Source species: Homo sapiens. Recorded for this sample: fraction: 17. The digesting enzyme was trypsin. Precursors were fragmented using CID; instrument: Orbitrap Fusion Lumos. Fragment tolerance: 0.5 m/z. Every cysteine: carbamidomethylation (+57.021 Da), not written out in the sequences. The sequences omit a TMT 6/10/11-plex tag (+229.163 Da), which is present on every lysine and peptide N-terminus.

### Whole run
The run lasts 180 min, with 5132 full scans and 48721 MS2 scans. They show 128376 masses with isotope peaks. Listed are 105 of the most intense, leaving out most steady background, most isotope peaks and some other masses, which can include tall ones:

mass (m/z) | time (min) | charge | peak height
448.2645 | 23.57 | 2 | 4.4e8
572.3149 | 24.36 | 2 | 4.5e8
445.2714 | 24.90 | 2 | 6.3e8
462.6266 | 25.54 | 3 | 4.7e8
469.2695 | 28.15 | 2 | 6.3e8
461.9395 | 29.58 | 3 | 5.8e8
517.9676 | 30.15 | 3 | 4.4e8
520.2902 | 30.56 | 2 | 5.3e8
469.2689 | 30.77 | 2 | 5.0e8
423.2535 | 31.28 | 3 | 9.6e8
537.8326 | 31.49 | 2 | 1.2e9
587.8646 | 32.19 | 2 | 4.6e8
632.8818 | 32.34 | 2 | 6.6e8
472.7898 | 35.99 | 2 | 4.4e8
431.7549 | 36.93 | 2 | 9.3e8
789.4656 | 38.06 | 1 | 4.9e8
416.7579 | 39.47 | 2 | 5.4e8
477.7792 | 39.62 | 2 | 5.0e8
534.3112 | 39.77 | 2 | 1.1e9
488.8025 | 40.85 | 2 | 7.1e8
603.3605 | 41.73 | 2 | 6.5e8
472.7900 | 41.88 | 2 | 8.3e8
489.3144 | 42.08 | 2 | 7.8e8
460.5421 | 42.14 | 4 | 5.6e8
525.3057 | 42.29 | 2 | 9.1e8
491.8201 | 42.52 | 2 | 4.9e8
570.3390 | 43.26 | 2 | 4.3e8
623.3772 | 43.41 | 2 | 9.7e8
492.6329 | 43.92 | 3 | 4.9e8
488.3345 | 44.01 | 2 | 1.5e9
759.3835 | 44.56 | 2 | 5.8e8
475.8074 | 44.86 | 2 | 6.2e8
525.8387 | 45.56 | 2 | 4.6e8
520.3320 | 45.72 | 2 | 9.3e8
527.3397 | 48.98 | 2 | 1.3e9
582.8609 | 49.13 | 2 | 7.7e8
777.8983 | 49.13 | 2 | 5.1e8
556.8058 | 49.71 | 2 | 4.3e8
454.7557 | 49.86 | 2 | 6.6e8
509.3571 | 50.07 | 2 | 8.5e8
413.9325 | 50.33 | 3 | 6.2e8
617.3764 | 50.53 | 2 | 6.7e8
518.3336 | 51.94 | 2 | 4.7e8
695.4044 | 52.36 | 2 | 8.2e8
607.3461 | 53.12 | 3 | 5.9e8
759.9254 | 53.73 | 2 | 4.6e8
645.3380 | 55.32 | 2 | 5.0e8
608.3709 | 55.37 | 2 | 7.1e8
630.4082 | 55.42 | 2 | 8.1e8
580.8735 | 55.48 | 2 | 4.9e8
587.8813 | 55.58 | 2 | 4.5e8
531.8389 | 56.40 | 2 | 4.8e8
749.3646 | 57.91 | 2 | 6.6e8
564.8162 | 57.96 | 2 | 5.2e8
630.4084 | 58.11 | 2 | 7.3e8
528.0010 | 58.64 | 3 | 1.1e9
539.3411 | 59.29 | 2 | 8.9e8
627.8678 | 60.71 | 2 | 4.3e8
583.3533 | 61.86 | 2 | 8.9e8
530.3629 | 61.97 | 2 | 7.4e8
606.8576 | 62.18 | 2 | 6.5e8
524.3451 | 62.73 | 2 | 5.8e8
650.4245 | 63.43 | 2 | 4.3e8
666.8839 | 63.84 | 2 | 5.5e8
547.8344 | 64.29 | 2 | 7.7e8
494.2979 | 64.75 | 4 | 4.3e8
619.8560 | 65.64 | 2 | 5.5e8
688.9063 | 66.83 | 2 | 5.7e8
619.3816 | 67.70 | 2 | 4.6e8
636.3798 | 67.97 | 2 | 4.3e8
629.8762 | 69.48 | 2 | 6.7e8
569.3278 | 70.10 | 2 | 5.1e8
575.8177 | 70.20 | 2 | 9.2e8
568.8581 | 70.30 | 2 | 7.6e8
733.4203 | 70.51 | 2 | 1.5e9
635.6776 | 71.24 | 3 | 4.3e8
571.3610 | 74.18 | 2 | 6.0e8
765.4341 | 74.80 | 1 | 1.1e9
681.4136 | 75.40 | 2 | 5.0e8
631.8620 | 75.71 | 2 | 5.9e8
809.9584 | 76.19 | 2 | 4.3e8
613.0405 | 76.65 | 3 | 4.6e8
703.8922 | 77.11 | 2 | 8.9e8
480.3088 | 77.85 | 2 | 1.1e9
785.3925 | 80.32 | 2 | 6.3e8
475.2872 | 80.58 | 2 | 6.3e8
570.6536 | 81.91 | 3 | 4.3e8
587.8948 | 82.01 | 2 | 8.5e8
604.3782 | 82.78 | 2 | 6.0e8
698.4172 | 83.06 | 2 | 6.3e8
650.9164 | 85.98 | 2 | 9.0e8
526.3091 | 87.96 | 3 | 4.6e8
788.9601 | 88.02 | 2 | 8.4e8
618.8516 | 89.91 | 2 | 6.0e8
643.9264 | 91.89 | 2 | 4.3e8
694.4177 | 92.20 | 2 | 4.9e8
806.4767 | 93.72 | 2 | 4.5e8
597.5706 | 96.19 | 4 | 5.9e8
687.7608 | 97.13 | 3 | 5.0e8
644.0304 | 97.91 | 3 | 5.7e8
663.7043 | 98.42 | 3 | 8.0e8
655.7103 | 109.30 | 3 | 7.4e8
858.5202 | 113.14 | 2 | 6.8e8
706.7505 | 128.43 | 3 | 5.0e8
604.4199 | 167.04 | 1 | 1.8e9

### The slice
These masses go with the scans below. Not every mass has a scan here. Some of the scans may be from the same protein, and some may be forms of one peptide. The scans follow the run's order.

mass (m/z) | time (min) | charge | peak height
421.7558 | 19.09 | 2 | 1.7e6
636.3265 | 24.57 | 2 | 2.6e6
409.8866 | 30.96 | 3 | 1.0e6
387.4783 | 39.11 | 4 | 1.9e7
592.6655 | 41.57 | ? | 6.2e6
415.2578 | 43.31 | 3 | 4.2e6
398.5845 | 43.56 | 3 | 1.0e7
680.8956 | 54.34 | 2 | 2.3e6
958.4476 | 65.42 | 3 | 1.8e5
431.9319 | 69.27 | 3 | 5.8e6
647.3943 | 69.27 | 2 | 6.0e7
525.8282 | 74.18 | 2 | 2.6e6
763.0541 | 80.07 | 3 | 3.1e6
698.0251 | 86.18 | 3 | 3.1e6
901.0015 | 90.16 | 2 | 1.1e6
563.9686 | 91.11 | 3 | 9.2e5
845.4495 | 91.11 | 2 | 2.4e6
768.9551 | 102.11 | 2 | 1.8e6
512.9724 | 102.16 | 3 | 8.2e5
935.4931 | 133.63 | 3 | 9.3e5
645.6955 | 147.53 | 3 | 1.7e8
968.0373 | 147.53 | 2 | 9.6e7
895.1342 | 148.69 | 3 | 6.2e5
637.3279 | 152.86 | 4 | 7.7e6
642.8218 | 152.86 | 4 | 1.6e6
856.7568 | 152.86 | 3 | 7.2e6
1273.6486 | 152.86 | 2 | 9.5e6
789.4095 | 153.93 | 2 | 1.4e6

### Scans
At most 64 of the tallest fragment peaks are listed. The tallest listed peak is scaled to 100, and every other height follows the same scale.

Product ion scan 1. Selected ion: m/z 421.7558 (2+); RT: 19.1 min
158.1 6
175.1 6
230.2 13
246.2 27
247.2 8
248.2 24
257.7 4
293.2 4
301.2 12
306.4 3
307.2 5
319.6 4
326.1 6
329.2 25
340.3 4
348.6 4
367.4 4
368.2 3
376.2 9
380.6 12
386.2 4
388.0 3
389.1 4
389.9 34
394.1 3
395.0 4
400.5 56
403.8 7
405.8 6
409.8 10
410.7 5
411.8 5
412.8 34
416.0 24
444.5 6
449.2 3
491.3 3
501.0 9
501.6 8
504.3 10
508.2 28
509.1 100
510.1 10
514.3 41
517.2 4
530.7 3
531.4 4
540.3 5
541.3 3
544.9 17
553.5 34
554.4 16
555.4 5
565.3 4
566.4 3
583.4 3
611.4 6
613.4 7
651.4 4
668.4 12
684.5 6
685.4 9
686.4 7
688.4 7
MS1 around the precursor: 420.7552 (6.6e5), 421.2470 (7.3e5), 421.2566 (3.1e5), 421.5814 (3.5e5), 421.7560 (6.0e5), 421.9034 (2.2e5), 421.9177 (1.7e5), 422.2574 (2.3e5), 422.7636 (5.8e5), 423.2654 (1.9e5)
Candidate: VGGAPGR
Conf.: tentative
Annotation:
158.1 6 y1-NH3
175.1 6 y1
230.2 13 ?
246.2 27 ?
247.2 8 ?
248.2 24 ?
257.7 4 ?
293.2 4 ?
301.2 12 a1
306.4 3 ?
307.2 5 ?
319.6 4 ?
326.1 6 ?
329.2 25 y3 or b1
340.3 4 ?
348.6 4 ?
367.4 4 ?
368.2 3 b2-H2O
376.2 9 ?
380.6 12 ?
386.2 4 b2
388.0 3 ?
389.1 4 ?
389.9 34 ?
394.1 3 ?
395.0 4 ?
400.5 56 y4
403.8 7 ?
405.8 6 ?
409.8 10 ?
410.7 5 ?
411.8 5 ?
412.8 34 prec-H2O++
416.0 24 ?
444.5 6 ?
449.2 3 ?
491.3 3 ?
501.0 9 ?
501.6 8 ?
504.3 10 ?
508.2 28 ?
509.1 100 ?
510.1 10 ?
514.3 41 y6
517.2 4 ?
530.7 3 ?
531.4 4 ?
540.3 5 ?
541.3 3 ?
544.9 17 ?
553.5 34 ?
554.4 16 ?
555.4 5 ?
565.3 4 ?
566.4 3 ?
583.4 3 ?
611.4 6 b5
613.4 7 ?
651.4 4 ?
668.4 12 b6
684.5 6 ?
685.4 9 ?
686.4 7 ?
688.4 7 ?

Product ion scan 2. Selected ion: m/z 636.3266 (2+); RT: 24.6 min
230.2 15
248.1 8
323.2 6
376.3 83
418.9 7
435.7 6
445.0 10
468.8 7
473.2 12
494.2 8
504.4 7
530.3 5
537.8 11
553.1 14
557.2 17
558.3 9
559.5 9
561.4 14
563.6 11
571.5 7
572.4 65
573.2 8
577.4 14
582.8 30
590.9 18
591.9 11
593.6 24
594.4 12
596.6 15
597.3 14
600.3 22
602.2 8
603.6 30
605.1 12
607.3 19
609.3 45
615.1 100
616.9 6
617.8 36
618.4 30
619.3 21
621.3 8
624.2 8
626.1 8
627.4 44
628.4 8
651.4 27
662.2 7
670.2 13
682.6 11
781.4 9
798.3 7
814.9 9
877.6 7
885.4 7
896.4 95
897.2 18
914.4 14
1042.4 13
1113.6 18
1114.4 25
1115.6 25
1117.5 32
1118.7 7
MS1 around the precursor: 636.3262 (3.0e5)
Candidate: GGNYCDK
Conf.: leaning
Annotation:
230.2 15 ?
248.1 8 ?
323.2 6 ?
376.3 83 y1
418.9 7 ?
435.7 6 ?
445.0 10 ?
468.8 7 ?
473.2 12 ?
494.2 8 ?
504.4 7 ?
530.3 5 ?
537.8 11 ?
553.1 14 ?
557.2 17 ?
558.3 9 ?
559.5 9 ?
561.4 14 ?
563.6 11 ?
571.5 7 ?
572.4 65 ?
573.2 8 ?
577.4 14 ?
582.8 30 ?
590.9 18 ?
591.9 11 ?
593.6 24 ?
594.4 12 ?
596.6 15 ?
597.3 14 ?
600.3 22 ?
602.2 8 ?
603.6 30 ?
605.1 12 ?
607.3 19 ?
609.3 45 ?
615.1 100 ?
616.9 6 ?
617.8 36 ?
618.4 30 ?
619.3 21 ?
621.3 8 b4
624.2 8 ?
626.1 8 ?
627.4 44 prec-H2O++
628.4 8 ?
651.4 27 y3
662.2 7 ?
670.2 13 ?
682.6 11 ?
781.4 9 b5
798.3 7 ?
814.9 9 ?
877.6 7 ?
885.4 7 ?
896.4 95 b6
897.2 18 b6 13C
914.4 14 ?
1042.4 13 ?
1113.6 18 ?
1114.4 25 ?
1115.6 25 ?
1117.5 32 ?
1118.7 7 ?

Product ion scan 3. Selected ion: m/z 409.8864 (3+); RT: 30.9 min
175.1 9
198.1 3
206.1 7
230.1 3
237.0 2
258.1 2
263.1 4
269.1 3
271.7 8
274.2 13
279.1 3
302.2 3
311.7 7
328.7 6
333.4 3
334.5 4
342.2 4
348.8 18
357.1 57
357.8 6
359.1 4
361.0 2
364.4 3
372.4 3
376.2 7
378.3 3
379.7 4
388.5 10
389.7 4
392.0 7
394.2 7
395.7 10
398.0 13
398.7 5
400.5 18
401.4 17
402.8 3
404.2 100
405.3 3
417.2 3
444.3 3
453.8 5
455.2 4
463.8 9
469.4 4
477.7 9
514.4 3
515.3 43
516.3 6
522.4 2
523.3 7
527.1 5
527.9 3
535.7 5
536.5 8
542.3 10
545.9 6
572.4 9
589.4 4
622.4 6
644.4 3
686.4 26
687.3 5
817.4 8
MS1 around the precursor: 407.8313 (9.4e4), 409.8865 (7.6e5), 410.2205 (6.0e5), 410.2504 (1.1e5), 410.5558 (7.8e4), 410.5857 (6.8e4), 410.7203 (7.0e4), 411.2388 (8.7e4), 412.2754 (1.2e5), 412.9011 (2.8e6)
Candidate: GIDGNMHVR
Conf.: confident
Annotation:
175.1 9 y1
198.1 3 ?
206.1 7 ?
230.1 3 ?
237.0 2 ?
258.1 2 ?
263.1 4 ?
269.1 3 ?
271.7 8 y4++
274.2 13 y2
279.1 3 ?
302.2 3 ?
311.7 7 ?
328.7 6 y5++
333.4 3 ?
334.5 4 ?
342.2 4 ?
348.8 18 ?
357.1 57 y6++
357.8 6 ?
359.1 4 ?
361.0 2 ?
364.4 3 ?
372.4 3 ?
376.2 7 ?
378.3 3 ?
379.7 4 ?
388.5 10 ?
389.7 4 ?
392.0 7 ?
394.2 7 y3-NH3
395.7 10 ?
398.0 13 ?
398.7 5 ?
400.5 18 b6-H2O++ or b2
401.4 17 ?
402.8 3 ?
404.2 100 prec-H2O+++
405.3 3 ?
417.2 3 ?
444.3 3 ?
453.8 5 ?
455.2 4 ?
463.8 9 ?
469.4 4 ?
477.7 9 b7++
514.4 3 ?
515.3 43 b3
516.3 6 b3 13C
522.4 2 ?
523.3 7 ?
527.1 5 ?
527.9 3 ?
535.7 5 ?
536.5 8 ?
542.3 10 y4
545.9 6 ?
572.4 9 b4
589.4 4 ?
622.4 6 ?
644.4 3 ?
686.4 26 b5
687.3 5 b5 13C
817.4 8 b6

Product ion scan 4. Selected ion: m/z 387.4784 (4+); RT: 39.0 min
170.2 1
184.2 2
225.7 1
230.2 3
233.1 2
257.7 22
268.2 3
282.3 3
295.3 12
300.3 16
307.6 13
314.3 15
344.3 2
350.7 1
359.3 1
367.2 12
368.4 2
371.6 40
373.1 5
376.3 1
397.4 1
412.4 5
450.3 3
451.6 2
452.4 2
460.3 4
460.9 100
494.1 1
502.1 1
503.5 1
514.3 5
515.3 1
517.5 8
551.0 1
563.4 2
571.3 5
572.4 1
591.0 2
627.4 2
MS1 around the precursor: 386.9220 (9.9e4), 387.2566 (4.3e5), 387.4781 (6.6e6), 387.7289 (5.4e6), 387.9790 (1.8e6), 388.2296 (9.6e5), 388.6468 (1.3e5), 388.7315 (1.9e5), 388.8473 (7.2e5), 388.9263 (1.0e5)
Candidate: HM(+15.99)LPSGFRK
Conf.: confident
Annotation:
170.2 1 ?
184.2 2 ?
225.7 1 ?
230.2 3 ?
233.1 2 ?
257.7 22 b2++
268.2 3 ?
282.3 3 ?
295.3 12 ?
300.3 16 ?
307.6 13 y6+++
314.3 15 b3++
344.3 2 ?
350.7 1 ?
359.3 1 ?
367.2 12 b1
368.4 2 b1 13C
371.6 40 ?
373.1 5 ?
376.3 1 ?
397.4 1 ?
412.4 5 y5++
450.3 3 ?
451.6 2 ?
452.4 2 ?
460.3 4 ?
460.9 100 y6++
494.1 1 ?
502.1 1 ?
503.5 1 ?
514.3 5 b2
515.3 1 b2 13C
517.5 8 y7++
551.0 1 ?
563.4 2 ?
571.3 5 ?
572.4 1 ?
591.0 2 y8++
627.4 2 b3

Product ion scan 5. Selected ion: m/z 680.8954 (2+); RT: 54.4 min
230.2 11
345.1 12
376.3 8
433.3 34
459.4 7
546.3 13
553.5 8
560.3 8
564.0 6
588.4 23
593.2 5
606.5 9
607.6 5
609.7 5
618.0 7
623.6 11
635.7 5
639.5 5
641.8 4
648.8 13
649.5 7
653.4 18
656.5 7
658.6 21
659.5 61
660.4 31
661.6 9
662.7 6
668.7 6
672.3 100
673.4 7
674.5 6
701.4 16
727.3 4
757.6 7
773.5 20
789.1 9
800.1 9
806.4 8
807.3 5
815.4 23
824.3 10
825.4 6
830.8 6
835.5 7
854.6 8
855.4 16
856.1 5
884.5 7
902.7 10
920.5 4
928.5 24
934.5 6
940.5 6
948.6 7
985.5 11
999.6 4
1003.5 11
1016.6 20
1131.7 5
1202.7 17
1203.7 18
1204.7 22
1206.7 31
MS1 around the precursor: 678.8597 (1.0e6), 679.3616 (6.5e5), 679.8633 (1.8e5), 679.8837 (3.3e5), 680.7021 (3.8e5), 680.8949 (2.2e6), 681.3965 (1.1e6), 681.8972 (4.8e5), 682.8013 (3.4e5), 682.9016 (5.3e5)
Candidate: DNEINIGK
Conf.: confident
Annotation:
230.2 11 ?
345.1 12 b1
376.3 8 y1
433.3 34 y2
459.4 7 ?
546.3 13 y3
553.5 8 ?
560.3 8 a3
564.0 6 ?
588.4 23 b3
593.2 5 ?
606.5 9 ?
607.6 5 ?
609.7 5 ?
618.0 7 ?
623.6 11 ?
635.7 5 ?
639.5 5 ?
641.8 4 ?
648.8 13 ?
649.5 7 ?
653.4 18 ?
656.5 7 ?
658.6 21 ?
659.5 61 ?
660.4 31 y4
661.6 9 ?
662.7 6 ?
668.7 6 ?
672.3 100 prec-H2O++
673.4 7 ?
674.5 6 ?
701.4 16 b4
727.3 4 ?
757.6 7 ?
773.5 20 y5
789.1 9 ?
800.1 9 ?
806.4 8 ?
807.3 5 ?
815.4 23 b5
824.3 10 ?
825.4 6 ?
830.8 6 ?
835.5 7 ?
854.6 8 ?
855.4 16 ?
856.1 5 ?
884.5 7 y6-H2O
902.7 10 y6
920.5 4 ?
928.5 24 b6
934.5 6 ?
940.5 6 ?
948.6 7 ?
985.5 11 b7
999.6 4 y7-NH3
1003.5 11 ?
1016.6 20 y7
1131.7 5 ?
1202.7 17 ?
1203.7 18 ?
1204.7 22 ?
1206.7 31 ?

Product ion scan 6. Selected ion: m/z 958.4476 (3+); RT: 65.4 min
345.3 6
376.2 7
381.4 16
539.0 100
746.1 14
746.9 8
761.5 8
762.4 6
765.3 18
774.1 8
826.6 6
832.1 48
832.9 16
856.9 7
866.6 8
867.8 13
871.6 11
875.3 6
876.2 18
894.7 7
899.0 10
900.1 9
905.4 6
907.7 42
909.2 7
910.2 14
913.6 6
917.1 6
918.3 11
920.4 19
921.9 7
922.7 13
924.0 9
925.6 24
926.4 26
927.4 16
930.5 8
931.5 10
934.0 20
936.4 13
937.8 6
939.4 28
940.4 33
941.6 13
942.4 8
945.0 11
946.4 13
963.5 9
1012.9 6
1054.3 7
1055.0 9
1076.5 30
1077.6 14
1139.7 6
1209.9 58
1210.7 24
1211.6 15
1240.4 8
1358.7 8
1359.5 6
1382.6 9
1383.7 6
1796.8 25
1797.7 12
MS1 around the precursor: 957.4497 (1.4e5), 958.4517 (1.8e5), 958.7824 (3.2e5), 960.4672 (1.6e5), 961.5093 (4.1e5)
Candidate: YRPDSLDGPMEGDSCPTGNSMK with an M+1 precursor
Conf.: confident
Annotation:
345.3 6 ?
376.2 7 y1
381.4 16 b4++
539.0 100 b7++
746.1 14 b11++
746.9 8 ?
761.5 8 b4
762.4 6 ?
765.3 18 y5
774.1 8 ?
826.6 6 ?
832.1 48 b13++
832.9 16 ?
856.9 7 ?
866.6 8 ?
867.8 13 ?
871.6 11 ?
875.3 6 b14++
876.2 18 ?
894.7 7 ?
899.0 10 y15++
900.1 9 ?
905.4 6 ?
907.7 42 ?
909.2 7 ?
910.2 14 ?
913.6 6 ?
917.1 6 ?
918.3 11 ?
920.4 19 ?
921.9 7 ?
922.7 13 ?
924.0 9 ?
925.6 24 ?
926.4 26 ?
927.4 16 ?
930.5 8 ?
931.5 10 ?
934.0 20 ?
936.4 13 ?
937.8 6 ?
939.4 28 ?
940.4 33 ?
941.6 13 ?
942.4 8 ?
945.0 11 ?
946.4 13 y7-NH3 or b15-H2O++
963.5 9 y7
1012.9 6 y17++
1054.3 7 b17++
1055.0 9 ?
1076.5 30 b7
1077.6 14 b7 13C
1139.7 6 ?
1209.9 58 ?
1210.7 24 ?
1211.6 15 ?
1240.4 8 ?
1358.7 8 ?
1359.5 6 ?
1382.6 9 y11
1383.7 6 y11 13C
1796.8 25 y15
1797.7 12 y15 13C

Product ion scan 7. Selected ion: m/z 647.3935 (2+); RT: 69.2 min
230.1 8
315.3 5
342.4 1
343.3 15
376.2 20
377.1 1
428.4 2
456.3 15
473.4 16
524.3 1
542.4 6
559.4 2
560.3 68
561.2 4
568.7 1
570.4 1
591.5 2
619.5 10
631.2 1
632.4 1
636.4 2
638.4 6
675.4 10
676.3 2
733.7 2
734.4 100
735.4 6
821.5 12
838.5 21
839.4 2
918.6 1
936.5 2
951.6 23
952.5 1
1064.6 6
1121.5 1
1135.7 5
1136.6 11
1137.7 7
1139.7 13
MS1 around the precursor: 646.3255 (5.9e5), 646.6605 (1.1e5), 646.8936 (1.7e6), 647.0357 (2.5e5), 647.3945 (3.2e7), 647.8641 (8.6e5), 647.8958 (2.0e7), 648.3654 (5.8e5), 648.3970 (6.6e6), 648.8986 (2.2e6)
Candidate: LLYDSPK
Conf.: confident
Annotation:
230.1 8 ?
315.3 5 a1
342.4 1 ?
343.3 15 b1
376.2 20 y1
377.1 1 y1 13C
428.4 2 a2
456.3 15 b2
473.4 16 y2
524.3 1 ?
542.4 6 y3-H2O
559.4 2 ?
560.3 68 y3
561.2 4 y3 13C
568.7 1 ?
570.4 1 ?
591.5 2 a3
619.5 10 b3
631.2 1 ?
632.4 1 ?
636.4 2 ?
638.4 6 prec-H2O++
675.4 10 y4
676.3 2 y4 13C
733.7 2 ?
734.4 100 b4
735.4 6 b4 13C
821.5 12 b5
838.5 21 y5
839.4 2 y5 13C
918.6 1 b6
936.5 2 ?
951.6 23 y6
952.5 1 y6 13C
1064.6 6 ?
1121.5 1 ?
1135.7 5 ?
1136.6 11 ?
1137.7 7 ?
1139.7 13 ?

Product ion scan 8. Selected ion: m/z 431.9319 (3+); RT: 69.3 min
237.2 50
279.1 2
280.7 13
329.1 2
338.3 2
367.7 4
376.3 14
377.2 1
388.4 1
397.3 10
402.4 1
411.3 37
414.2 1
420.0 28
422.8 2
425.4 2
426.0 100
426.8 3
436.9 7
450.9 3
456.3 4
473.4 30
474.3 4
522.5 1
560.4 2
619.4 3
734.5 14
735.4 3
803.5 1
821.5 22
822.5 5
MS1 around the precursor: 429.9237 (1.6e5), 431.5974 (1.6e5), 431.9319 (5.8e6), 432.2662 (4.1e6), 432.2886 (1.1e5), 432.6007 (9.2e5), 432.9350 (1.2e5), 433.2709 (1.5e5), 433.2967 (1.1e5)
Same neutral mass as scan 7, in a different charge state and at about the same time. The peaks in common include scan 7's b3, b4, b5, y1, y2 and y3.
Candidate: LLYDSPK
Conf.: confident
Annotation:
237.2 50 y2++
279.1 2 ?
280.7 13 y3++
329.1 2 ?
338.3 2 ?
367.7 4 b4++
376.3 14 y1
377.2 1 y1 13C
388.4 1 ?
397.3 10 ?
402.4 1 ?
411.3 37 b5++
414.2 1 ?
420.0 28 y5++
422.8 2 ?
425.4 2 ?
426.0 100 prec-H2O+++
426.8 3 ?
436.9 7 ?
450.9 3 b6-H2O++
456.3 4 ?
473.4 30 y2
474.3 4 y2 13C
522.5 1 ?
560.4 2 y3
619.4 3 b3
734.5 14 b4
735.4 3 b4 13C
803.5 1 ?
821.5 22 b5
822.5 5 b5 13C

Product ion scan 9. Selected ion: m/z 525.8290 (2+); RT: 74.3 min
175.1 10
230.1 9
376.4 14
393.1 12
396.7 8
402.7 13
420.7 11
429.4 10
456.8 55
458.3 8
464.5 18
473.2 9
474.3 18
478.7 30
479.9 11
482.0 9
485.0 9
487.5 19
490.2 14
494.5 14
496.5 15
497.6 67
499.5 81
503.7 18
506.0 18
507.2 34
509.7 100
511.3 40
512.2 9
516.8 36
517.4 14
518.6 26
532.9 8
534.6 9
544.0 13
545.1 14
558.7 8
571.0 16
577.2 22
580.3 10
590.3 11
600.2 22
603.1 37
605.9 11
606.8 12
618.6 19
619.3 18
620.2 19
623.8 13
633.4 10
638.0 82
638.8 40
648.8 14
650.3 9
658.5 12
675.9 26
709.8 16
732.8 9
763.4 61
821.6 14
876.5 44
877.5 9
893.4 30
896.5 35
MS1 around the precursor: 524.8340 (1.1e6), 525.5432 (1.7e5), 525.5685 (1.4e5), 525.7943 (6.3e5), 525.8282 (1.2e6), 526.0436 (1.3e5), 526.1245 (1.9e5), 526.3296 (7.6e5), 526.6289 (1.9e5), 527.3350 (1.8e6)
Candidate: YISGILR
Conf.: leaning
Annotation:
175.1 10 y1
230.1 9 ?
376.4 14 ?
393.1 12 b1
396.7 8 ?
402.7 13 ?
420.7 11 ?
429.4 10 ?
456.8 55 ?
458.3 8 y4
464.5 18 ?
473.2 9 ?
474.3 18 ?
478.7 30 ?
479.9 11 ?
482.0 9 ?
485.0 9 ?
487.5 19 ?
490.2 14 ?
494.5 14 ?
496.5 15 ?
497.6 67 ?
499.5 81 ?
503.7 18 ?
506.0 18 ?
507.2 34 ?
509.7 100 ?
511.3 40 ?
512.2 9 ?
516.8 36 prec-H2O++
517.4 14 ?
518.6 26 ?
532.9 8 ?
534.6 9 ?
544.0 13 ?
545.1 14 ?
558.7 8 ?
571.0 16 ?
577.2 22 ?
580.3 10 ?
590.3 11 ?
600.2 22 ?
603.1 37 ?
605.9 11 ?
606.8 12 ?
618.6 19 ?
619.3 18 ?
620.2 19 ?
623.8 13 ?
633.4 10 ?
638.0 82 ?
638.8 40 ?
648.8 14 ?
650.3 9 b4
658.5 12 y6
675.9 26 ?
709.8 16 ?
732.8 9 ?
763.4 61 b5
821.6 14 ?
876.5 44 b6
877.5 9 b6 13C
893.4 30 ?
896.5 35 ?

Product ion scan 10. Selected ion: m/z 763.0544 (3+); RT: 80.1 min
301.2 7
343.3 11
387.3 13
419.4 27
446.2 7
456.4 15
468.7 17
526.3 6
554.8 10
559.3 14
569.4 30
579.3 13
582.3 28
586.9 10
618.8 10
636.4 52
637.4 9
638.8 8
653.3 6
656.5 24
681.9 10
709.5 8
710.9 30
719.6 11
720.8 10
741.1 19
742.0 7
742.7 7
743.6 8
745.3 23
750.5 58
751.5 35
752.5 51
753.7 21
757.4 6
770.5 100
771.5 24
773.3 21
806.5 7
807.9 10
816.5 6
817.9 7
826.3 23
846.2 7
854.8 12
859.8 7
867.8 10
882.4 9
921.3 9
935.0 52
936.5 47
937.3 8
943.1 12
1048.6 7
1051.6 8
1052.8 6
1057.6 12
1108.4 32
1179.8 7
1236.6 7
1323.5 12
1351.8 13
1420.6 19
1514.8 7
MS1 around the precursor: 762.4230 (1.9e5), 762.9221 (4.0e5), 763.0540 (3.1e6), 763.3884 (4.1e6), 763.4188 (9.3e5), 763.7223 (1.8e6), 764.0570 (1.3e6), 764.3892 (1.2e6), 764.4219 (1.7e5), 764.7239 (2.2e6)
Candidate: IILSNPPSQGDYHGCPFR
Conf.: confident
Annotation:
301.2 7 ?
343.3 11 b1
387.3 13 y6++
419.4 27 y3
446.2 7 ?
456.4 15 b2
468.7 17 y7++
526.3 6 ?
554.8 10 y9++
559.3 14 ?
569.4 30 b3
579.3 13 y4
582.3 28 ?
586.9 10 ?
618.8 10 y10++ or b10++
636.4 52 y5
637.4 9 y5 13C
638.8 8 ?
653.3 6 y11-H2O++
656.5 24 b4
681.9 10 ?
709.5 8 ?
710.9 30 y12++
719.6 11 ?
720.8 10 ?
741.1 19 ?
742.0 7 ?
742.7 7 ?
743.6 8 ?
745.3 23 ?
750.5 58 y13-H2O++
751.5 35 ?
752.5 51 b5-H2O
753.7 21 b5-H2O 13C
757.4 6 ?
770.5 100 b5
771.5 24 b5 13C
773.3 21 y6
806.5 7 ?
807.9 10 ?
816.5 6 y14++
817.9 7 ?
826.3 23 b13++
846.2 7 ?
854.8 12 b14++
859.8 7 y15++
867.8 10 ?
882.4 9 ?
921.3 9 ?
935.0 52 b15++
936.5 47 y7
937.3 8 y7 13C
943.1 12 ?
1048.6 7 ?
1051.6 8 ?
1052.8 6 ?
1057.6 12 ?
1108.4 32 y9
1179.8 7 b9
1236.6 7 y10
1323.5 12 y11
1351.8 13 b11
1420.6 19 y12
1514.8 7 b12

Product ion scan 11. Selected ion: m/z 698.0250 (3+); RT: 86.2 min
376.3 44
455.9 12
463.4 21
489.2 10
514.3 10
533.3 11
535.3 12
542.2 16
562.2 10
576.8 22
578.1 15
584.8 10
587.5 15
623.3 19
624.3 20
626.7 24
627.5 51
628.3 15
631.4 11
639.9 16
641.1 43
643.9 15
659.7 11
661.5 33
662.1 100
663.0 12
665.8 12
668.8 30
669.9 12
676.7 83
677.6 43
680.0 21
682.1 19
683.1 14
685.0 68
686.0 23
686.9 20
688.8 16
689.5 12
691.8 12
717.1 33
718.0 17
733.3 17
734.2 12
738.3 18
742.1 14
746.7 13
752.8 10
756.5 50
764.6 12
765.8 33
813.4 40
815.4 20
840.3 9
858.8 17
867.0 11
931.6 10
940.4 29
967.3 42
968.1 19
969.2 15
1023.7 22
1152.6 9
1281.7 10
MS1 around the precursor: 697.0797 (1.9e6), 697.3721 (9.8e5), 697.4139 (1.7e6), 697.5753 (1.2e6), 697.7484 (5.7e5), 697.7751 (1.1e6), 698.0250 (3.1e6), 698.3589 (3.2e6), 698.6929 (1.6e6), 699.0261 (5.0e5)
Candidate: GNLLEGPLEDSDCSK
Conf.: confident
Annotation:
376.3 44 y1
455.9 12 b7++
463.4 21 y2
489.2 10 ?
514.3 10 b3
533.3 11 ?
535.3 12 y7++
542.2 16 ?
562.2 10 ?
576.8 22 b9++
578.1 15 ?
584.8 10 ?
587.5 15 ?
623.3 19 y3
624.3 20 ?
626.7 24 ?
627.5 51 b4
628.3 15 b4 13C
631.4 11 ?
639.9 16 ?
641.1 43 ?
643.9 15 ?
659.7 11 ?
661.5 33 ?
662.1 100 ?
663.0 12 ?
665.8 12 ?
668.8 30 y10++
669.9 12 ?
676.7 83 ?
677.6 43 ?
680.0 21 ?
682.1 19 ?
683.1 14 ?
685.0 68 ?
686.0 23 ?
686.9 20 ?
688.8 16 ?
689.5 12 ?
691.8 12 ?
717.1 33 ?
718.0 17 ?
733.3 17 y11++
734.2 12 ?
738.3 18 y4
742.1 14 ?
746.7 13 ?
752.8 10 ?
756.5 50 b5
764.6 12 ?
765.8 33 ?
813.4 40 b6
815.4 20 b13++
840.3 9 ?
858.8 17 b14++
867.0 11 ?
931.6 10 ?
940.4 29 y6
967.3 42 ?
968.1 19 ?
969.2 15 ?
1023.7 22 b8
1152.6 9 b9
1281.7 10 ?

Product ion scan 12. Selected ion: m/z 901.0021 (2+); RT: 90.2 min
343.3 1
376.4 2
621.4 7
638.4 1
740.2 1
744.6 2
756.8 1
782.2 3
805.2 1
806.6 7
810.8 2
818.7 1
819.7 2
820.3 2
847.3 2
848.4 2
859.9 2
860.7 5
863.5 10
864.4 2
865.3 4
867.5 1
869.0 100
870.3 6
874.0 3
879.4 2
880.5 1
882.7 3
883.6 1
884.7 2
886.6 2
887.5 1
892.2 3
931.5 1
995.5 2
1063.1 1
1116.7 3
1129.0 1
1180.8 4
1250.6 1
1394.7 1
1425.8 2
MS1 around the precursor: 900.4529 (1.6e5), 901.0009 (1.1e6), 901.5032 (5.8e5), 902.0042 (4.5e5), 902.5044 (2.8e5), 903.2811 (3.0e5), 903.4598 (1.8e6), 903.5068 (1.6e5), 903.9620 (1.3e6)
Candidate: LYDLNM(+15.99)PAYVK
Conf.: fairly confident
Annotation:
343.3 1 ?
376.4 2 y1
621.4 7 ?
638.4 1 y3
740.2 1 ?
744.6 2 ?
756.8 1 ?
782.2 3 ?
805.2 1 ?
806.6 7 y5
810.8 2 ?
818.7 1 ?
819.7 2 ?
820.3 2 ?
847.3 2 ?
848.4 2 ?
859.9 2 ?
860.7 5 ?
863.5 10 ?
864.4 2 ?
865.3 4 ?
867.5 1 ?
869.0 100 ?
870.3 6 ?
874.0 3 ?
879.4 2 ?
880.5 1 ?
882.7 3 ?
883.6 1 ?
884.7 2 ?
886.6 2 ?
887.5 1 ?
892.2 3 prec-H2O++
931.5 1 ?
995.5 2 b6
1063.1 1 ?
1116.7 3 ?
1129.0 1 ?
1180.8 4 y8
1250.6 1 ?
1394.7 1 ?
1425.8 2 b10

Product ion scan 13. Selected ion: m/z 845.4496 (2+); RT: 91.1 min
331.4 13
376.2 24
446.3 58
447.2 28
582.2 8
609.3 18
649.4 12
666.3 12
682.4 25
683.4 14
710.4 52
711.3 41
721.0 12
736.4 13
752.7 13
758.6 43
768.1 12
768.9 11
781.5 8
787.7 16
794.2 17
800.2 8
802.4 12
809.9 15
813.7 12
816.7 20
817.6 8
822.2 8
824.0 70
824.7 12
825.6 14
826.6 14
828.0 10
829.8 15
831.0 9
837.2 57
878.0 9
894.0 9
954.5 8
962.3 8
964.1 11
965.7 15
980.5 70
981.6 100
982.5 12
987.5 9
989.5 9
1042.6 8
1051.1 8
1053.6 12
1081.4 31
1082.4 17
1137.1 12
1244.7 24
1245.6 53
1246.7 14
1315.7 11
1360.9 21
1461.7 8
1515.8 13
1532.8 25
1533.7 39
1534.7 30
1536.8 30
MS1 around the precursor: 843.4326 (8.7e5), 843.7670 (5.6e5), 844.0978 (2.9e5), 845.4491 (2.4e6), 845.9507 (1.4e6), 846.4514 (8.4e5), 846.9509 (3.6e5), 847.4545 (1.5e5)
Candidate: TDYTPFSCLK
Conf.: confident
Annotation:
331.4 13 ?
376.2 24 y1
446.3 58 b2
447.2 28 ?
582.2 8 ?
609.3 18 b3
649.4 12 y3
666.3 12 ?
682.4 25 a4
683.4 14 ?
710.4 52 b4
711.3 41 ?
721.0 12 ?
736.4 13 y4
752.7 13 ?
758.6 43 ?
768.1 12 ?
768.9 11 ?
781.5 8 ?
787.7 16 ?
794.2 17 ?
800.2 8 ?
802.4 12 ?
809.9 15 ?
813.7 12 ?
816.7 20 ?
817.6 8 ?
822.2 8 ?
824.0 70 ?
824.7 12 ?
825.6 14 ?
826.6 14 ?
828.0 10 ?
829.8 15 ?
831.0 9 ?
837.2 57 ?
878.0 9 ?
894.0 9 ?
954.5 8 b6
962.3 8 ?
964.1 11 ?
965.7 15 ?
980.5 70 y6
981.6 100 ?
982.5 12 ?
987.5 9 ?
989.5 9 ?
1042.6 8 ?
1051.1 8 ?
1053.6 12 ?
1081.4 31 ?
1082.4 17 ?
1137.1 12 ?
1244.7 24 y8
1245.6 53 ?
1246.7 14 ?
1315.7 11 ?
1360.9 21 ?
1461.7 8 ?
1515.8 13 ?
1532.8 25 ?
1533.7 39 ?
1534.7 30 ?
1536.8 30 ?

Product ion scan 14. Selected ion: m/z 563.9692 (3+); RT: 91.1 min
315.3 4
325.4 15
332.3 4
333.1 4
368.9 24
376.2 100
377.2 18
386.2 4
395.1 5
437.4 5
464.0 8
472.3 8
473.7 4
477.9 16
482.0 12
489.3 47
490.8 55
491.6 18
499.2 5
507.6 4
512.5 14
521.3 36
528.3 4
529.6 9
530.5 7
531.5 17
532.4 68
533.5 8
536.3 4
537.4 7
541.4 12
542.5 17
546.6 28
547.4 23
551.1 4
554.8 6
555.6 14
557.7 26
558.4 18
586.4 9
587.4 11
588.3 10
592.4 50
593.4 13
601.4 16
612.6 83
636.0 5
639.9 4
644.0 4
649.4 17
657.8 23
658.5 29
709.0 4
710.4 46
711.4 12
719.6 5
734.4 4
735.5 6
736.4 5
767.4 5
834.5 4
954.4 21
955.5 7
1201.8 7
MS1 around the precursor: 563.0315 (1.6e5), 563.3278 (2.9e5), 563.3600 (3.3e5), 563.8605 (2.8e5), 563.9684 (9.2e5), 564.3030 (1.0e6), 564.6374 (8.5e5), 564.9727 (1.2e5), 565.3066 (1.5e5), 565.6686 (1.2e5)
The same neutral mass as scan 13, at another charge and at about the same time. Recurring here: scan 13's b4, b6, y1 and y3.
Candidate: TDYTPFSCLK
Conf.: confident
Annotation:
315.3 4 ?
325.4 15 y3++
332.3 4 ?
333.1 4 ?
368.9 24 y4++
376.2 100 y1
377.2 18 y1 13C
386.2 4 ?
395.1 5 ?
437.4 5 ?
464.0 8 ?
472.3 8 y2-NH3
473.7 4 ?
477.9 16 b6++
482.0 12 y6-H2O++
489.3 47 y2
490.8 55 y6++
491.6 18 ?
499.2 5 ?
507.6 4 ?
512.5 14 ?
521.3 36 b7++
528.3 4 ?
529.6 9 ?
530.5 7 ?
531.5 17 ?
532.4 68 y7-H2O++
533.5 8 ?
536.3 4 ?
537.4 7 ?
541.4 12 y7++
542.5 17 ?
546.6 28 ?
547.4 23 ?
551.1 4 ?
554.8 6 ?
555.6 14 ?
557.7 26 ?
558.4 18 ?
586.4 9 ?
587.4 11 ?
588.3 10 ?
592.4 50 b8-H2O++
593.4 13 ?
601.4 16 b8++
612.6 83 ?
636.0 5 ?
639.9 4 ?
644.0 4 ?
649.4 17 y3
657.8 23 b9++
658.5 29 ?
709.0 4 ?
710.4 46 b4
711.4 12 b4 13C
719.6 5 ?
734.4 4 ?
735.5 6 ?
736.4 5 ?
767.4 5 ?
834.5 4 ?
954.4 21 b6
955.5 7 b6 13C
1201.8 7 ?

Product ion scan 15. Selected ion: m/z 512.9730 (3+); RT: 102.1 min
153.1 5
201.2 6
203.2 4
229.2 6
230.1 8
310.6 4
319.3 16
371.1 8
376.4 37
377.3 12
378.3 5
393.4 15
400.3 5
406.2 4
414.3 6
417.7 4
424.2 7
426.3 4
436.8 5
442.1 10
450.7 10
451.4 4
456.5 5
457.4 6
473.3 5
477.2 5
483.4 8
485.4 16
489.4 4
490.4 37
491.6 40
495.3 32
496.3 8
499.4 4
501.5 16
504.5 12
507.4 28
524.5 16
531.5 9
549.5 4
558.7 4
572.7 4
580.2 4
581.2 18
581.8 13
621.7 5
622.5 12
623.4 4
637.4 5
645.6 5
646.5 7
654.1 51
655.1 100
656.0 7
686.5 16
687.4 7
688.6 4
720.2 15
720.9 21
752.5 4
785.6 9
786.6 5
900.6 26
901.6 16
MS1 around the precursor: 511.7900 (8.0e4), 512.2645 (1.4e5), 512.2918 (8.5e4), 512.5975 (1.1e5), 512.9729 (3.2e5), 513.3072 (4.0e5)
Candidate: LLTEVDFNK
Conf.: confident
Annotation:
153.1 5 ?
201.2 6 ?
203.2 4 ?
229.2 6 ?
230.1 8 ?
310.6 4 ?
319.3 16 y3++
371.1 8 ?
376.4 37 y1
377.3 12 y1 13C
378.3 5 ?
393.4 15 b5++
400.3 5 ?
406.2 4 ?
414.3 6 ?
417.7 4 ?
424.2 7 ?
426.3 4 y5++
436.8 5 ?
442.1 10 ?
450.7 10 b6++
451.4 4 ?
456.5 5 b2
457.4 6 ?
473.3 5 y2-NH3
477.2 5 ?
483.4 8 ?
485.4 16 ?
489.4 4 ?
490.4 37 y2
491.6 40 ?
495.3 32 ?
496.3 8 ?
499.4 4 ?
501.5 16 ?
504.5 12 ?
507.4 28 prec-H2O+++
524.5 16 b7++
531.5 9 ?
549.5 4 ?
558.7 4 ?
572.7 4 ?
580.2 4 ?
581.2 18 ?
581.8 13 ?
621.7 5 ?
622.5 12 ?
623.4 4 ?
637.4 5 y3
645.6 5 ?
646.5 7 ?
654.1 51 ?
655.1 100 ?
656.0 7 ?
686.5 16 b4
687.4 7 b4 13C
688.6 4 ?
720.2 15 ?
720.9 21 ?
752.5 4 y4
785.6 9 b5
786.6 5 b5 13C
900.6 26 b6
901.6 16 b6 13C

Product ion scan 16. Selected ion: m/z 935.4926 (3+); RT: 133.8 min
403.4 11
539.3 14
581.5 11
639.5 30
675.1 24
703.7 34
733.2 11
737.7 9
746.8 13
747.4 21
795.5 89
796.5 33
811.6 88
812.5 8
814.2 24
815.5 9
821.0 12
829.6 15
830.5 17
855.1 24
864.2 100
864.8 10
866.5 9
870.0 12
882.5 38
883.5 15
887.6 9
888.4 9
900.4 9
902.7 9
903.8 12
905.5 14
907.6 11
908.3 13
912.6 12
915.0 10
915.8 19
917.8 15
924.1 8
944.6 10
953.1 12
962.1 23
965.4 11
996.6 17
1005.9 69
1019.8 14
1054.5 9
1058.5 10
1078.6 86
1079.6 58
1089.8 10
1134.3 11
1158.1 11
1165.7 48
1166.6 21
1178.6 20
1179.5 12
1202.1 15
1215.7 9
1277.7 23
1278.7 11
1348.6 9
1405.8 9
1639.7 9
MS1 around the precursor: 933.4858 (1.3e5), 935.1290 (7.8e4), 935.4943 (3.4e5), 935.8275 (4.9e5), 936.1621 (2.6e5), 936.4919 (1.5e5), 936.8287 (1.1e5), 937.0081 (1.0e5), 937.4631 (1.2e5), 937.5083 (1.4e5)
Candidate: IDTTSSASWVAGSFSPVSPPVVDLR
Conf.: fairly confident
Annotation:
403.4 11 y3
539.3 14 ?
581.5 11 ?
639.5 30 ?
675.1 24 ?
703.7 34 b12++
733.2 11 ?
737.7 9 ?
746.8 13 b13++
747.4 21 b5
795.5 89 y7
796.5 33 y7 13C
811.6 88 b14-H2O++
812.5 8 ?
814.2 24 y16++
815.5 9 ?
821.0 12 ?
829.6 15 ?
830.5 17 ?
855.1 24 b15-H2O++
864.2 100 b15++
864.8 10 ?
866.5 9 ?
870.0 12 ?
882.5 38 y8
883.5 15 y8 13C
887.6 9 ?
888.4 9 ?
900.4 9 ?
902.7 9 ?
903.8 12 ?
905.5 14 b7
907.6 11 ?
908.3 13 ?
912.6 12 b16++
915.0 10 ?
915.8 19 ?
917.8 15 ?
924.1 8 ?
944.6 10 ?
953.1 12 b17-H2O++
962.1 23 b17++
965.4 11 ?
996.6 17 b18-H2O++
1005.9 69 b18++
1019.8 14 ?
1054.5 9 b19++
1058.5 10 ?
1078.6 86 y10
1079.6 58 y10 13C
1089.8 10 ?
1134.3 11 ?
1158.1 11 ?
1165.7 48 y11
1166.6 21 y11 13C
1178.6 20 b9
1179.5 12 b9 13C
1202.1 15 ?
1215.7 9 ?
1277.7 23 b10
1278.7 11 b10 13C
1348.6 9 b11
1405.8 9 b12
1639.7 9 ?

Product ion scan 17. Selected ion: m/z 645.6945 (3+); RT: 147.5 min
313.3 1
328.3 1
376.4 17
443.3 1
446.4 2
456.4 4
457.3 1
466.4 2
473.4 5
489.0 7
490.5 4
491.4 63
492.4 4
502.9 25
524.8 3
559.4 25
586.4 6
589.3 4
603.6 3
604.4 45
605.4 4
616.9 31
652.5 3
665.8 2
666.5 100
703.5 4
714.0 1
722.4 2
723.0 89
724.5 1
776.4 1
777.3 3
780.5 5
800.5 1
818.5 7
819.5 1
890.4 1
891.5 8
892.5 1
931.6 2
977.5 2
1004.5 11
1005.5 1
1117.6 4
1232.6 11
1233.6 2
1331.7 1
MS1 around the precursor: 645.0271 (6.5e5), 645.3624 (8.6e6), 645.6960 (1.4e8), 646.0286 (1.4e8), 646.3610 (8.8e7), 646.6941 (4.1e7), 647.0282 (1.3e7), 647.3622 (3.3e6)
Candidate: LICCDILDVLDK
Conf.: confident
Annotation:
313.3 1 ?
328.3 1 ?
376.4 17 y1
443.3 1 ?
446.4 2 b5++
456.4 4 b2
457.3 1 b2 13C
466.4 2 ?
473.4 5 y2-H2O
489.0 7 ?
490.5 4 ?
491.4 63 y2
492.4 4 y2 13C
502.9 25 b6++
524.8 3 ?
559.4 25 b7++
586.4 6 y3-H2O
589.3 4 ?
603.6 3 ?
604.4 45 y3
605.4 4 y3 13C
616.9 31 b8++
652.5 3 ?
665.8 2 ?
666.5 100 b9++
703.5 4 y4
714.0 1 ?
722.4 2 ?
723.0 89 b10++
724.5 1 ?
776.4 1 b4
777.3 3 ?
780.5 5 b11++
800.5 1 ?
818.5 7 y5
819.5 1 y5 13C
890.4 1 ?
891.5 8 b5
892.5 1 b5 13C
931.6 2 y6
977.5 2 ?
1004.5 11 b6
1005.5 1 b6 13C
1117.6 4 b7
1232.6 11 b8
1233.6 2 b8 13C
1331.7 1 b9

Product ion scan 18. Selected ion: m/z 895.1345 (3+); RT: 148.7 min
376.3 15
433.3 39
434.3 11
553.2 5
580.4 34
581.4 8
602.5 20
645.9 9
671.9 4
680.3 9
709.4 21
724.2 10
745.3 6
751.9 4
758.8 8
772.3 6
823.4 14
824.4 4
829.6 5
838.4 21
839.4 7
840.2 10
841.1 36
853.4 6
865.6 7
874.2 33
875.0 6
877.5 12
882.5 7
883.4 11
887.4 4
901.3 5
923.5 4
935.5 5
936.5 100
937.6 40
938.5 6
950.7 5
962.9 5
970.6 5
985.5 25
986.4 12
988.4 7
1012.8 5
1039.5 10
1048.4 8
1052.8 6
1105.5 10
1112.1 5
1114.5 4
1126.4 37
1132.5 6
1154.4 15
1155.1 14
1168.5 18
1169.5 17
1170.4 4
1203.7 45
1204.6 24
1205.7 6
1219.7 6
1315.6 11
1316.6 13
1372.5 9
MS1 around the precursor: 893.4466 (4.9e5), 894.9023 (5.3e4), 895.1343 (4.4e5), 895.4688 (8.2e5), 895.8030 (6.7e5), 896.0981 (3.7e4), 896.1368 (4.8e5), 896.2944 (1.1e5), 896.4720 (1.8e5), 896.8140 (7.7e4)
Candidate: TSLYEIPAVSSSSFFEEFGK
Conf.: confident
Annotation:
376.3 15 y1
433.3 39 y2
434.3 11 y2 13C
553.2 5 ?
580.4 34 y3
581.4 8 y3 13C
602.5 20 b9++
645.9 9 b10++
671.9 4 ?
680.3 9 b11-H2O++
709.4 21 y4
724.2 10 ?
745.3 6 ?
751.9 4 ?
758.8 8 ?
772.3 6 ?
823.4 14 b5
824.4 4 b5 13C
829.6 5 ?
838.4 21 y5
839.4 7 y5 13C
840.2 10 ?
841.1 36 b14-H2O++
853.4 6 ?
865.6 7 y14-H2O++
874.2 33 y14++
875.0 6 ?
877.5 12 ?
882.5 7 ?
883.4 11 ?
887.4 4 ?
901.3 5 ?
923.5 4 b15++
935.5 5 ?
936.5 100 b6
937.6 40 b6 13C
938.5 6 ?
950.7 5 ?
962.9 5 ?
970.6 5 ?
985.5 25 y6
986.4 12 y6 13C
988.4 7 ?
1012.8 5 ?
1039.5 10 ?
1048.4 8 ?
1052.8 6 ?
1105.5 10 ?
1112.1 5 ?
1114.5 4 y7-H2O
1126.4 37 b18++
1132.5 6 y7
1154.4 15 b19++
1155.1 14 ?
1168.5 18 ?
1169.5 17 ?
1170.4 4 ?
1203.7 45 b9
1204.6 24 b9 13C
1205.7 6 ?
1219.7 6 y8
1315.6 11 ?
1316.6 13 ?
1372.5 9 ?

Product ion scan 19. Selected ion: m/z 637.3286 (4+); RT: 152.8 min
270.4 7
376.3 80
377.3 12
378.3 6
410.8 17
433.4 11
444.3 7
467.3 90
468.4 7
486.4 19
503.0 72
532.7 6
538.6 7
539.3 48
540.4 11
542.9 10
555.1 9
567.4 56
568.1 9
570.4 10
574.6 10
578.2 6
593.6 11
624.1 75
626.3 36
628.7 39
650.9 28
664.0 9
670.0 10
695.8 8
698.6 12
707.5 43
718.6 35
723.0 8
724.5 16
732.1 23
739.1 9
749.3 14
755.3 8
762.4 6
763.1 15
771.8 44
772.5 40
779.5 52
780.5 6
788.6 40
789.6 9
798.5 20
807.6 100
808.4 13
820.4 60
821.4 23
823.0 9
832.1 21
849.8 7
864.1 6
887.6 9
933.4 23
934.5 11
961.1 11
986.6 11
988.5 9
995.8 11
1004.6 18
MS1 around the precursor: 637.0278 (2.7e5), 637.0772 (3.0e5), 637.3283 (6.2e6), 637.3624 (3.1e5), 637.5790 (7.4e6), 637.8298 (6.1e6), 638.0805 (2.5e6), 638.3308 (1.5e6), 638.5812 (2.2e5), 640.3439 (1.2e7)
Candidate: AAFDDAIAELDTLSEESYK
Conf.: confident
Annotation:
270.4 7 y2++
376.3 80 y1
377.3 12 y1 13C
378.3 6 ?
410.8 17 ?
433.4 11 ?
444.3 7 ?
467.3 90 ?
468.4 7 ?
486.4 19 y6++
503.0 72 ?
532.7 6 ?
538.6 7 ?
539.3 48 y2
540.4 11 y2 13C
542.9 10 y7++
555.1 9 ?
567.4 56 b9++
568.1 9 ?
570.4 10 ?
574.6 10 ?
578.2 6 ?
593.6 11 ?
624.1 75 b10++
626.3 36 y3
628.7 39 ?
650.9 28 y9++
664.0 9 ?
670.0 10 ?
695.8 8 ?
698.6 12 ?
707.5 43 y10++
718.6 35 ?
723.0 8 b12-H2O++
724.5 16 ?
732.1 23 b12++
739.1 9 ?
749.3 14 b5
755.3 8 y4
762.4 6 ?
763.1 15 ?
771.8 44 y11++
772.5 40 ?
779.5 52 b13-H2O++
780.5 6 ?
788.6 40 b13++
789.6 9 ?
798.5 20 y12-H2O++
807.6 100 y12++
808.4 13 ?
820.4 60 b6
821.4 23 b6 13C
823.0 9 b14-H2O++
832.1 21 b14++
849.8 7 ?
864.1 6 y13++
887.6 9 b15-H2O++
933.4 23 b7
934.5 11 b7 13C
961.1 11 b16++
986.6 11 b8-H2O
988.5 9 ?
995.8 11 ?
1004.6 18 b17++ or b8

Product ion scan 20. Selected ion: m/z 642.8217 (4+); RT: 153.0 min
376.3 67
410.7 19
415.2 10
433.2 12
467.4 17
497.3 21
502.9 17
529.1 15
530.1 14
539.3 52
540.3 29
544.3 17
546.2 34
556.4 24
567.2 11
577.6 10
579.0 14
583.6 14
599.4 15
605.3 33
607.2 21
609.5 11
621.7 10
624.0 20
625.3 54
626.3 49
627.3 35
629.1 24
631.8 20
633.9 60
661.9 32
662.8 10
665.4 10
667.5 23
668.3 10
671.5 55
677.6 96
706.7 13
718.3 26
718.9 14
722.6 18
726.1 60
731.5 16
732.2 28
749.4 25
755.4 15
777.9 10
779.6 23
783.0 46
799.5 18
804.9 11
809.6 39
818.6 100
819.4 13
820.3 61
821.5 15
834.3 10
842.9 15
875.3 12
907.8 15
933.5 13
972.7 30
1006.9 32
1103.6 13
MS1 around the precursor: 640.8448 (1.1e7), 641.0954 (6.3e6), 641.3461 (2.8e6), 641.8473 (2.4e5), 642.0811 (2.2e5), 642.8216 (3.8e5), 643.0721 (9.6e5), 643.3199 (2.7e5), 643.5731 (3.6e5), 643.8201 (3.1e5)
Against scan 19, the neutral mass is about 21.97 Da heavier. Shared peaks include scan 19's b6, b7, b9++, b10++, y1, y2, y3 and y4. Moved by the same mass, divided by the ion's charge: scan 19's b13++ to 799.5, b14++ to 842.9, y9++ to 661.9, y10++ to 718.3, y11++ to 783.0.
Candidate: AAFDDAIAELDTLSEESYK + a sodium ion in place of a proton (+21.982 Da) (site open)
Conf.: fairly confident
Annotation:
376.3 67 y1
410.7 19 ?
415.2 10 ?
433.2 12 ?
467.4 17 ?
497.3 21 ?
502.9 17 ?
529.1 15 ?
530.1 14 ?
539.3 52 y2
540.3 29 ?
544.3 17 ?
546.2 34 ?
556.4 24 ?
567.2 11 b9++
577.6 10 ?
579.0 14 ?
583.6 14 ?
599.4 15 ?
605.3 33 ?
607.2 21 ?
609.5 11 ?
621.7 10 ?
624.0 20 b10++
625.3 54 ?
626.3 49 y3
627.3 35 ?
629.1 24 ?
631.8 20 ?
633.9 60 ?
661.9 32 y9++
662.8 10 ?
665.4 10 ?
667.5 23 ?
668.3 10 ?
671.5 55 ?
677.6 96 ?
706.7 13 ?
718.3 26 y10++
718.9 14 ?
722.6 18 ?
726.1 60 ?
731.5 16 ?
732.2 28 ?
749.4 25 b5
755.4 15 y4
777.9 10 ?
779.6 23 ?
783.0 46 y11++
799.5 18 b13++
804.9 11 ?
809.6 39 ?
818.6 100 y12++
819.4 13 ?
820.3 61 b6
821.5 15 b6 13C
834.3 10 ?
842.9 15 b14++
875.3 12 ?
907.8 15 ?
933.5 13 b7
972.7 30 ?
1006.9 32 ?
1103.6 13 ?

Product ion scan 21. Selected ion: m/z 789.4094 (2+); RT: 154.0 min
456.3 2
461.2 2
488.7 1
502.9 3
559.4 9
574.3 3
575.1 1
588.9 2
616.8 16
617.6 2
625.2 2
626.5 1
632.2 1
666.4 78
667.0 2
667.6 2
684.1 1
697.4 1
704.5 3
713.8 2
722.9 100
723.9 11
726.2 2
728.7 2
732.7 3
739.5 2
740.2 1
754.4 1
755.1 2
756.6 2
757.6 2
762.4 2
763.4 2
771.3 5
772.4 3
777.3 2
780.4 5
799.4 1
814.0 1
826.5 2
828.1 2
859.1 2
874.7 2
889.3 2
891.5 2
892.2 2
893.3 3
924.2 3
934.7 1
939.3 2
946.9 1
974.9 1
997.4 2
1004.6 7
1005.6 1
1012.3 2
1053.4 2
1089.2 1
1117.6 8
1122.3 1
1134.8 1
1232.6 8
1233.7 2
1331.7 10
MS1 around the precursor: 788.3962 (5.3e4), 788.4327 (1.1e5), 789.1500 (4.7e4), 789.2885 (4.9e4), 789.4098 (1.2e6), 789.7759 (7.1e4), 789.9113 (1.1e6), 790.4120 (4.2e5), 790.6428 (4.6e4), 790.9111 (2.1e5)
Against scan 17, the neutral mass is about 357.26 Da lighter. The peaks in common include scan 17's b2, b6, b7, b8 and b9. Shifted by that mass: scan 17's y5 to 461.2 (y4 here), y6 to 574.3 (y5 here).
Candidate: LICCDILDVLD
Conf.: fairly confident
Annotation:
456.3 2 b2
461.2 2 y4
488.7 1 ?
502.9 3 ?
559.4 9 ?
574.3 3 y5
575.1 1 y5 13C
588.9 2 ?
616.8 16 ?
617.6 2 ?
625.2 2 ?
626.5 1 ?
632.2 1 ?
666.4 78 ?
667.0 2 ?
667.6 2 ?
684.1 1 ?
697.4 1 ?
704.5 3 ?
713.8 2 ?
722.9 100 ?
723.9 11 ?
726.2 2 ?
728.7 2 ?
732.7 3 ?
739.5 2 ?
740.2 1 ?
754.4 1 ?
755.1 2 ?
756.6 2 ?
757.6 2 ?
762.4 2 ?
763.4 2 ?
771.3 5 ?
772.4 3 ?
777.3 2 ?
780.4 5 prec-H2O++
799.4 1 ?
814.0 1 ?
826.5 2 ?
828.1 2 ?
859.1 2 ?
874.7 2 ?
889.3 2 ?
891.5 2 ?
892.2 2 ?
893.3 3 ?
924.2 3 ?
934.7 1 ?
939.3 2 ?
946.9 1 ?
974.9 1 ?
997.4 2 ?
1004.6 7 b6
1005.6 1 b6 13C
1012.3 2 ?
1053.4 2 ?
1089.2 1 ?
1117.6 8 b7
1122.3 1 ?
1134.8 1 ?
1232.6 8 b8
1233.7 2 b8 13C
1331.7 10 b9

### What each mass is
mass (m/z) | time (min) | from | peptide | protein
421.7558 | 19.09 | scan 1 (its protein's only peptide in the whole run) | VGGAPGR (uncertain) | GGT5, if the peptide is right (rests on one peptide)
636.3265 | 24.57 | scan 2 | GGNYCDK (uncertain) | CRYBG3, if the peptide is right
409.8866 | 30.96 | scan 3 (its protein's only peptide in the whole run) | GIDGNMHVR | KIF3A (rests on one peptide)
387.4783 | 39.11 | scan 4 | HM(+15.99)LPSGFRK | RPL32
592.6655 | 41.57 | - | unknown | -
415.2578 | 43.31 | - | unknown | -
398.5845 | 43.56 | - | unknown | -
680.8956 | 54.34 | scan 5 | DNEINIGK | CRYBG3
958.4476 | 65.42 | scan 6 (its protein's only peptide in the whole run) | YRPDSLDGPMEGDSCPTGNSMK with an M+1 precursor | BLM (rests on one peptide)
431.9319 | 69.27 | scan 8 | LLYDSPK | MAPKAPK3
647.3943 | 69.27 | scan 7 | LLYDSPK | MAPKAPK3
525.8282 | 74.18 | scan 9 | YISGILR (uncertain) | -
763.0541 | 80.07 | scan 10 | IILSNPPSQGDYHGCPFR | PRIM2
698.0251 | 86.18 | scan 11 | GNLLEGPLEDSDCSK | CRYBG3
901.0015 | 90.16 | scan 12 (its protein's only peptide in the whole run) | LYDLNM(+15.99)PAYVK | NCK1 (rests on one peptide)
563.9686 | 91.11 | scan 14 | TDYTPFSCLK | PRIM2
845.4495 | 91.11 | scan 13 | TDYTPFSCLK | PRIM2
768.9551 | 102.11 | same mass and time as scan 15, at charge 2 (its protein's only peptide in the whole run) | LLTEVDFNK | BLM (rests on one peptide)
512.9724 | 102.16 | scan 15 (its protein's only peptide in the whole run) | LLTEVDFNK | BLM (rests on one peptide)
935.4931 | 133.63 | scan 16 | IDTTSSASWVAGSFSPVSPPVVDLR | IBTK
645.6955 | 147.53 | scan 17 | LICCDILDVLDK | YWHAE
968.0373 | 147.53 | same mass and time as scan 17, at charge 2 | LICCDILDVLDK | YWHAE
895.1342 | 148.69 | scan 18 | TSLYEIPAVSSSSFFEEFGK | IBTK
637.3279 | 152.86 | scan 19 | AAFDDAIAELDTLSEESYK | YWHAE
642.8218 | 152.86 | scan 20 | AAFDDAIAELDTLSEESYK with a sodium ion in place of a proton (+21.982 Da); the site is not settled | YWHAE
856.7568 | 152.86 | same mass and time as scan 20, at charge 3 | AAFDDAIAELDTLSEESYK with a sodium ion in place of a proton (+21.982 Da); the site is not settled | YWHAE
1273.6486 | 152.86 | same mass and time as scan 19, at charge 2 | AAFDDAIAELDTLSEESYK | YWHAE
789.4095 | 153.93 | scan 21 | LICCDILDVLD | YWHAE

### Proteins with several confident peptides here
- Scans 5 and 11: 2 peptides of Very large A-kinase anchor protein (CRYBG3, Q68DQ2). These scans cover residues 294-308 and 1529-1536 of its 2970 residues. Scan 2 may belong here too.
- Scans 6 and 15: 2 peptides of RecQ-like DNA helicase BLM (BLM, P54132). These scans cover residues 410-418 and 430-451 of its 1417 residues.
- Scans 10, 13 and 14: 2 peptides of DNA primase large subunit (PRIM2, P49643). These scans cover residues 360-387 of its 509 residues.
- Scans 16 and 18: 2 peptides of Inhibitor of Bruton tyrosine kinase (IBTK, Q9P2D0). These scans cover residues 533-552 and 1099-1123 of its 1353 residues.
- Scans 17, 19, 20 and 21: 3 peptides of 14-3-3 protein epsilon (YWHAE, P62258). These scans cover residues 95-106 and 197-215 of its 255 residues.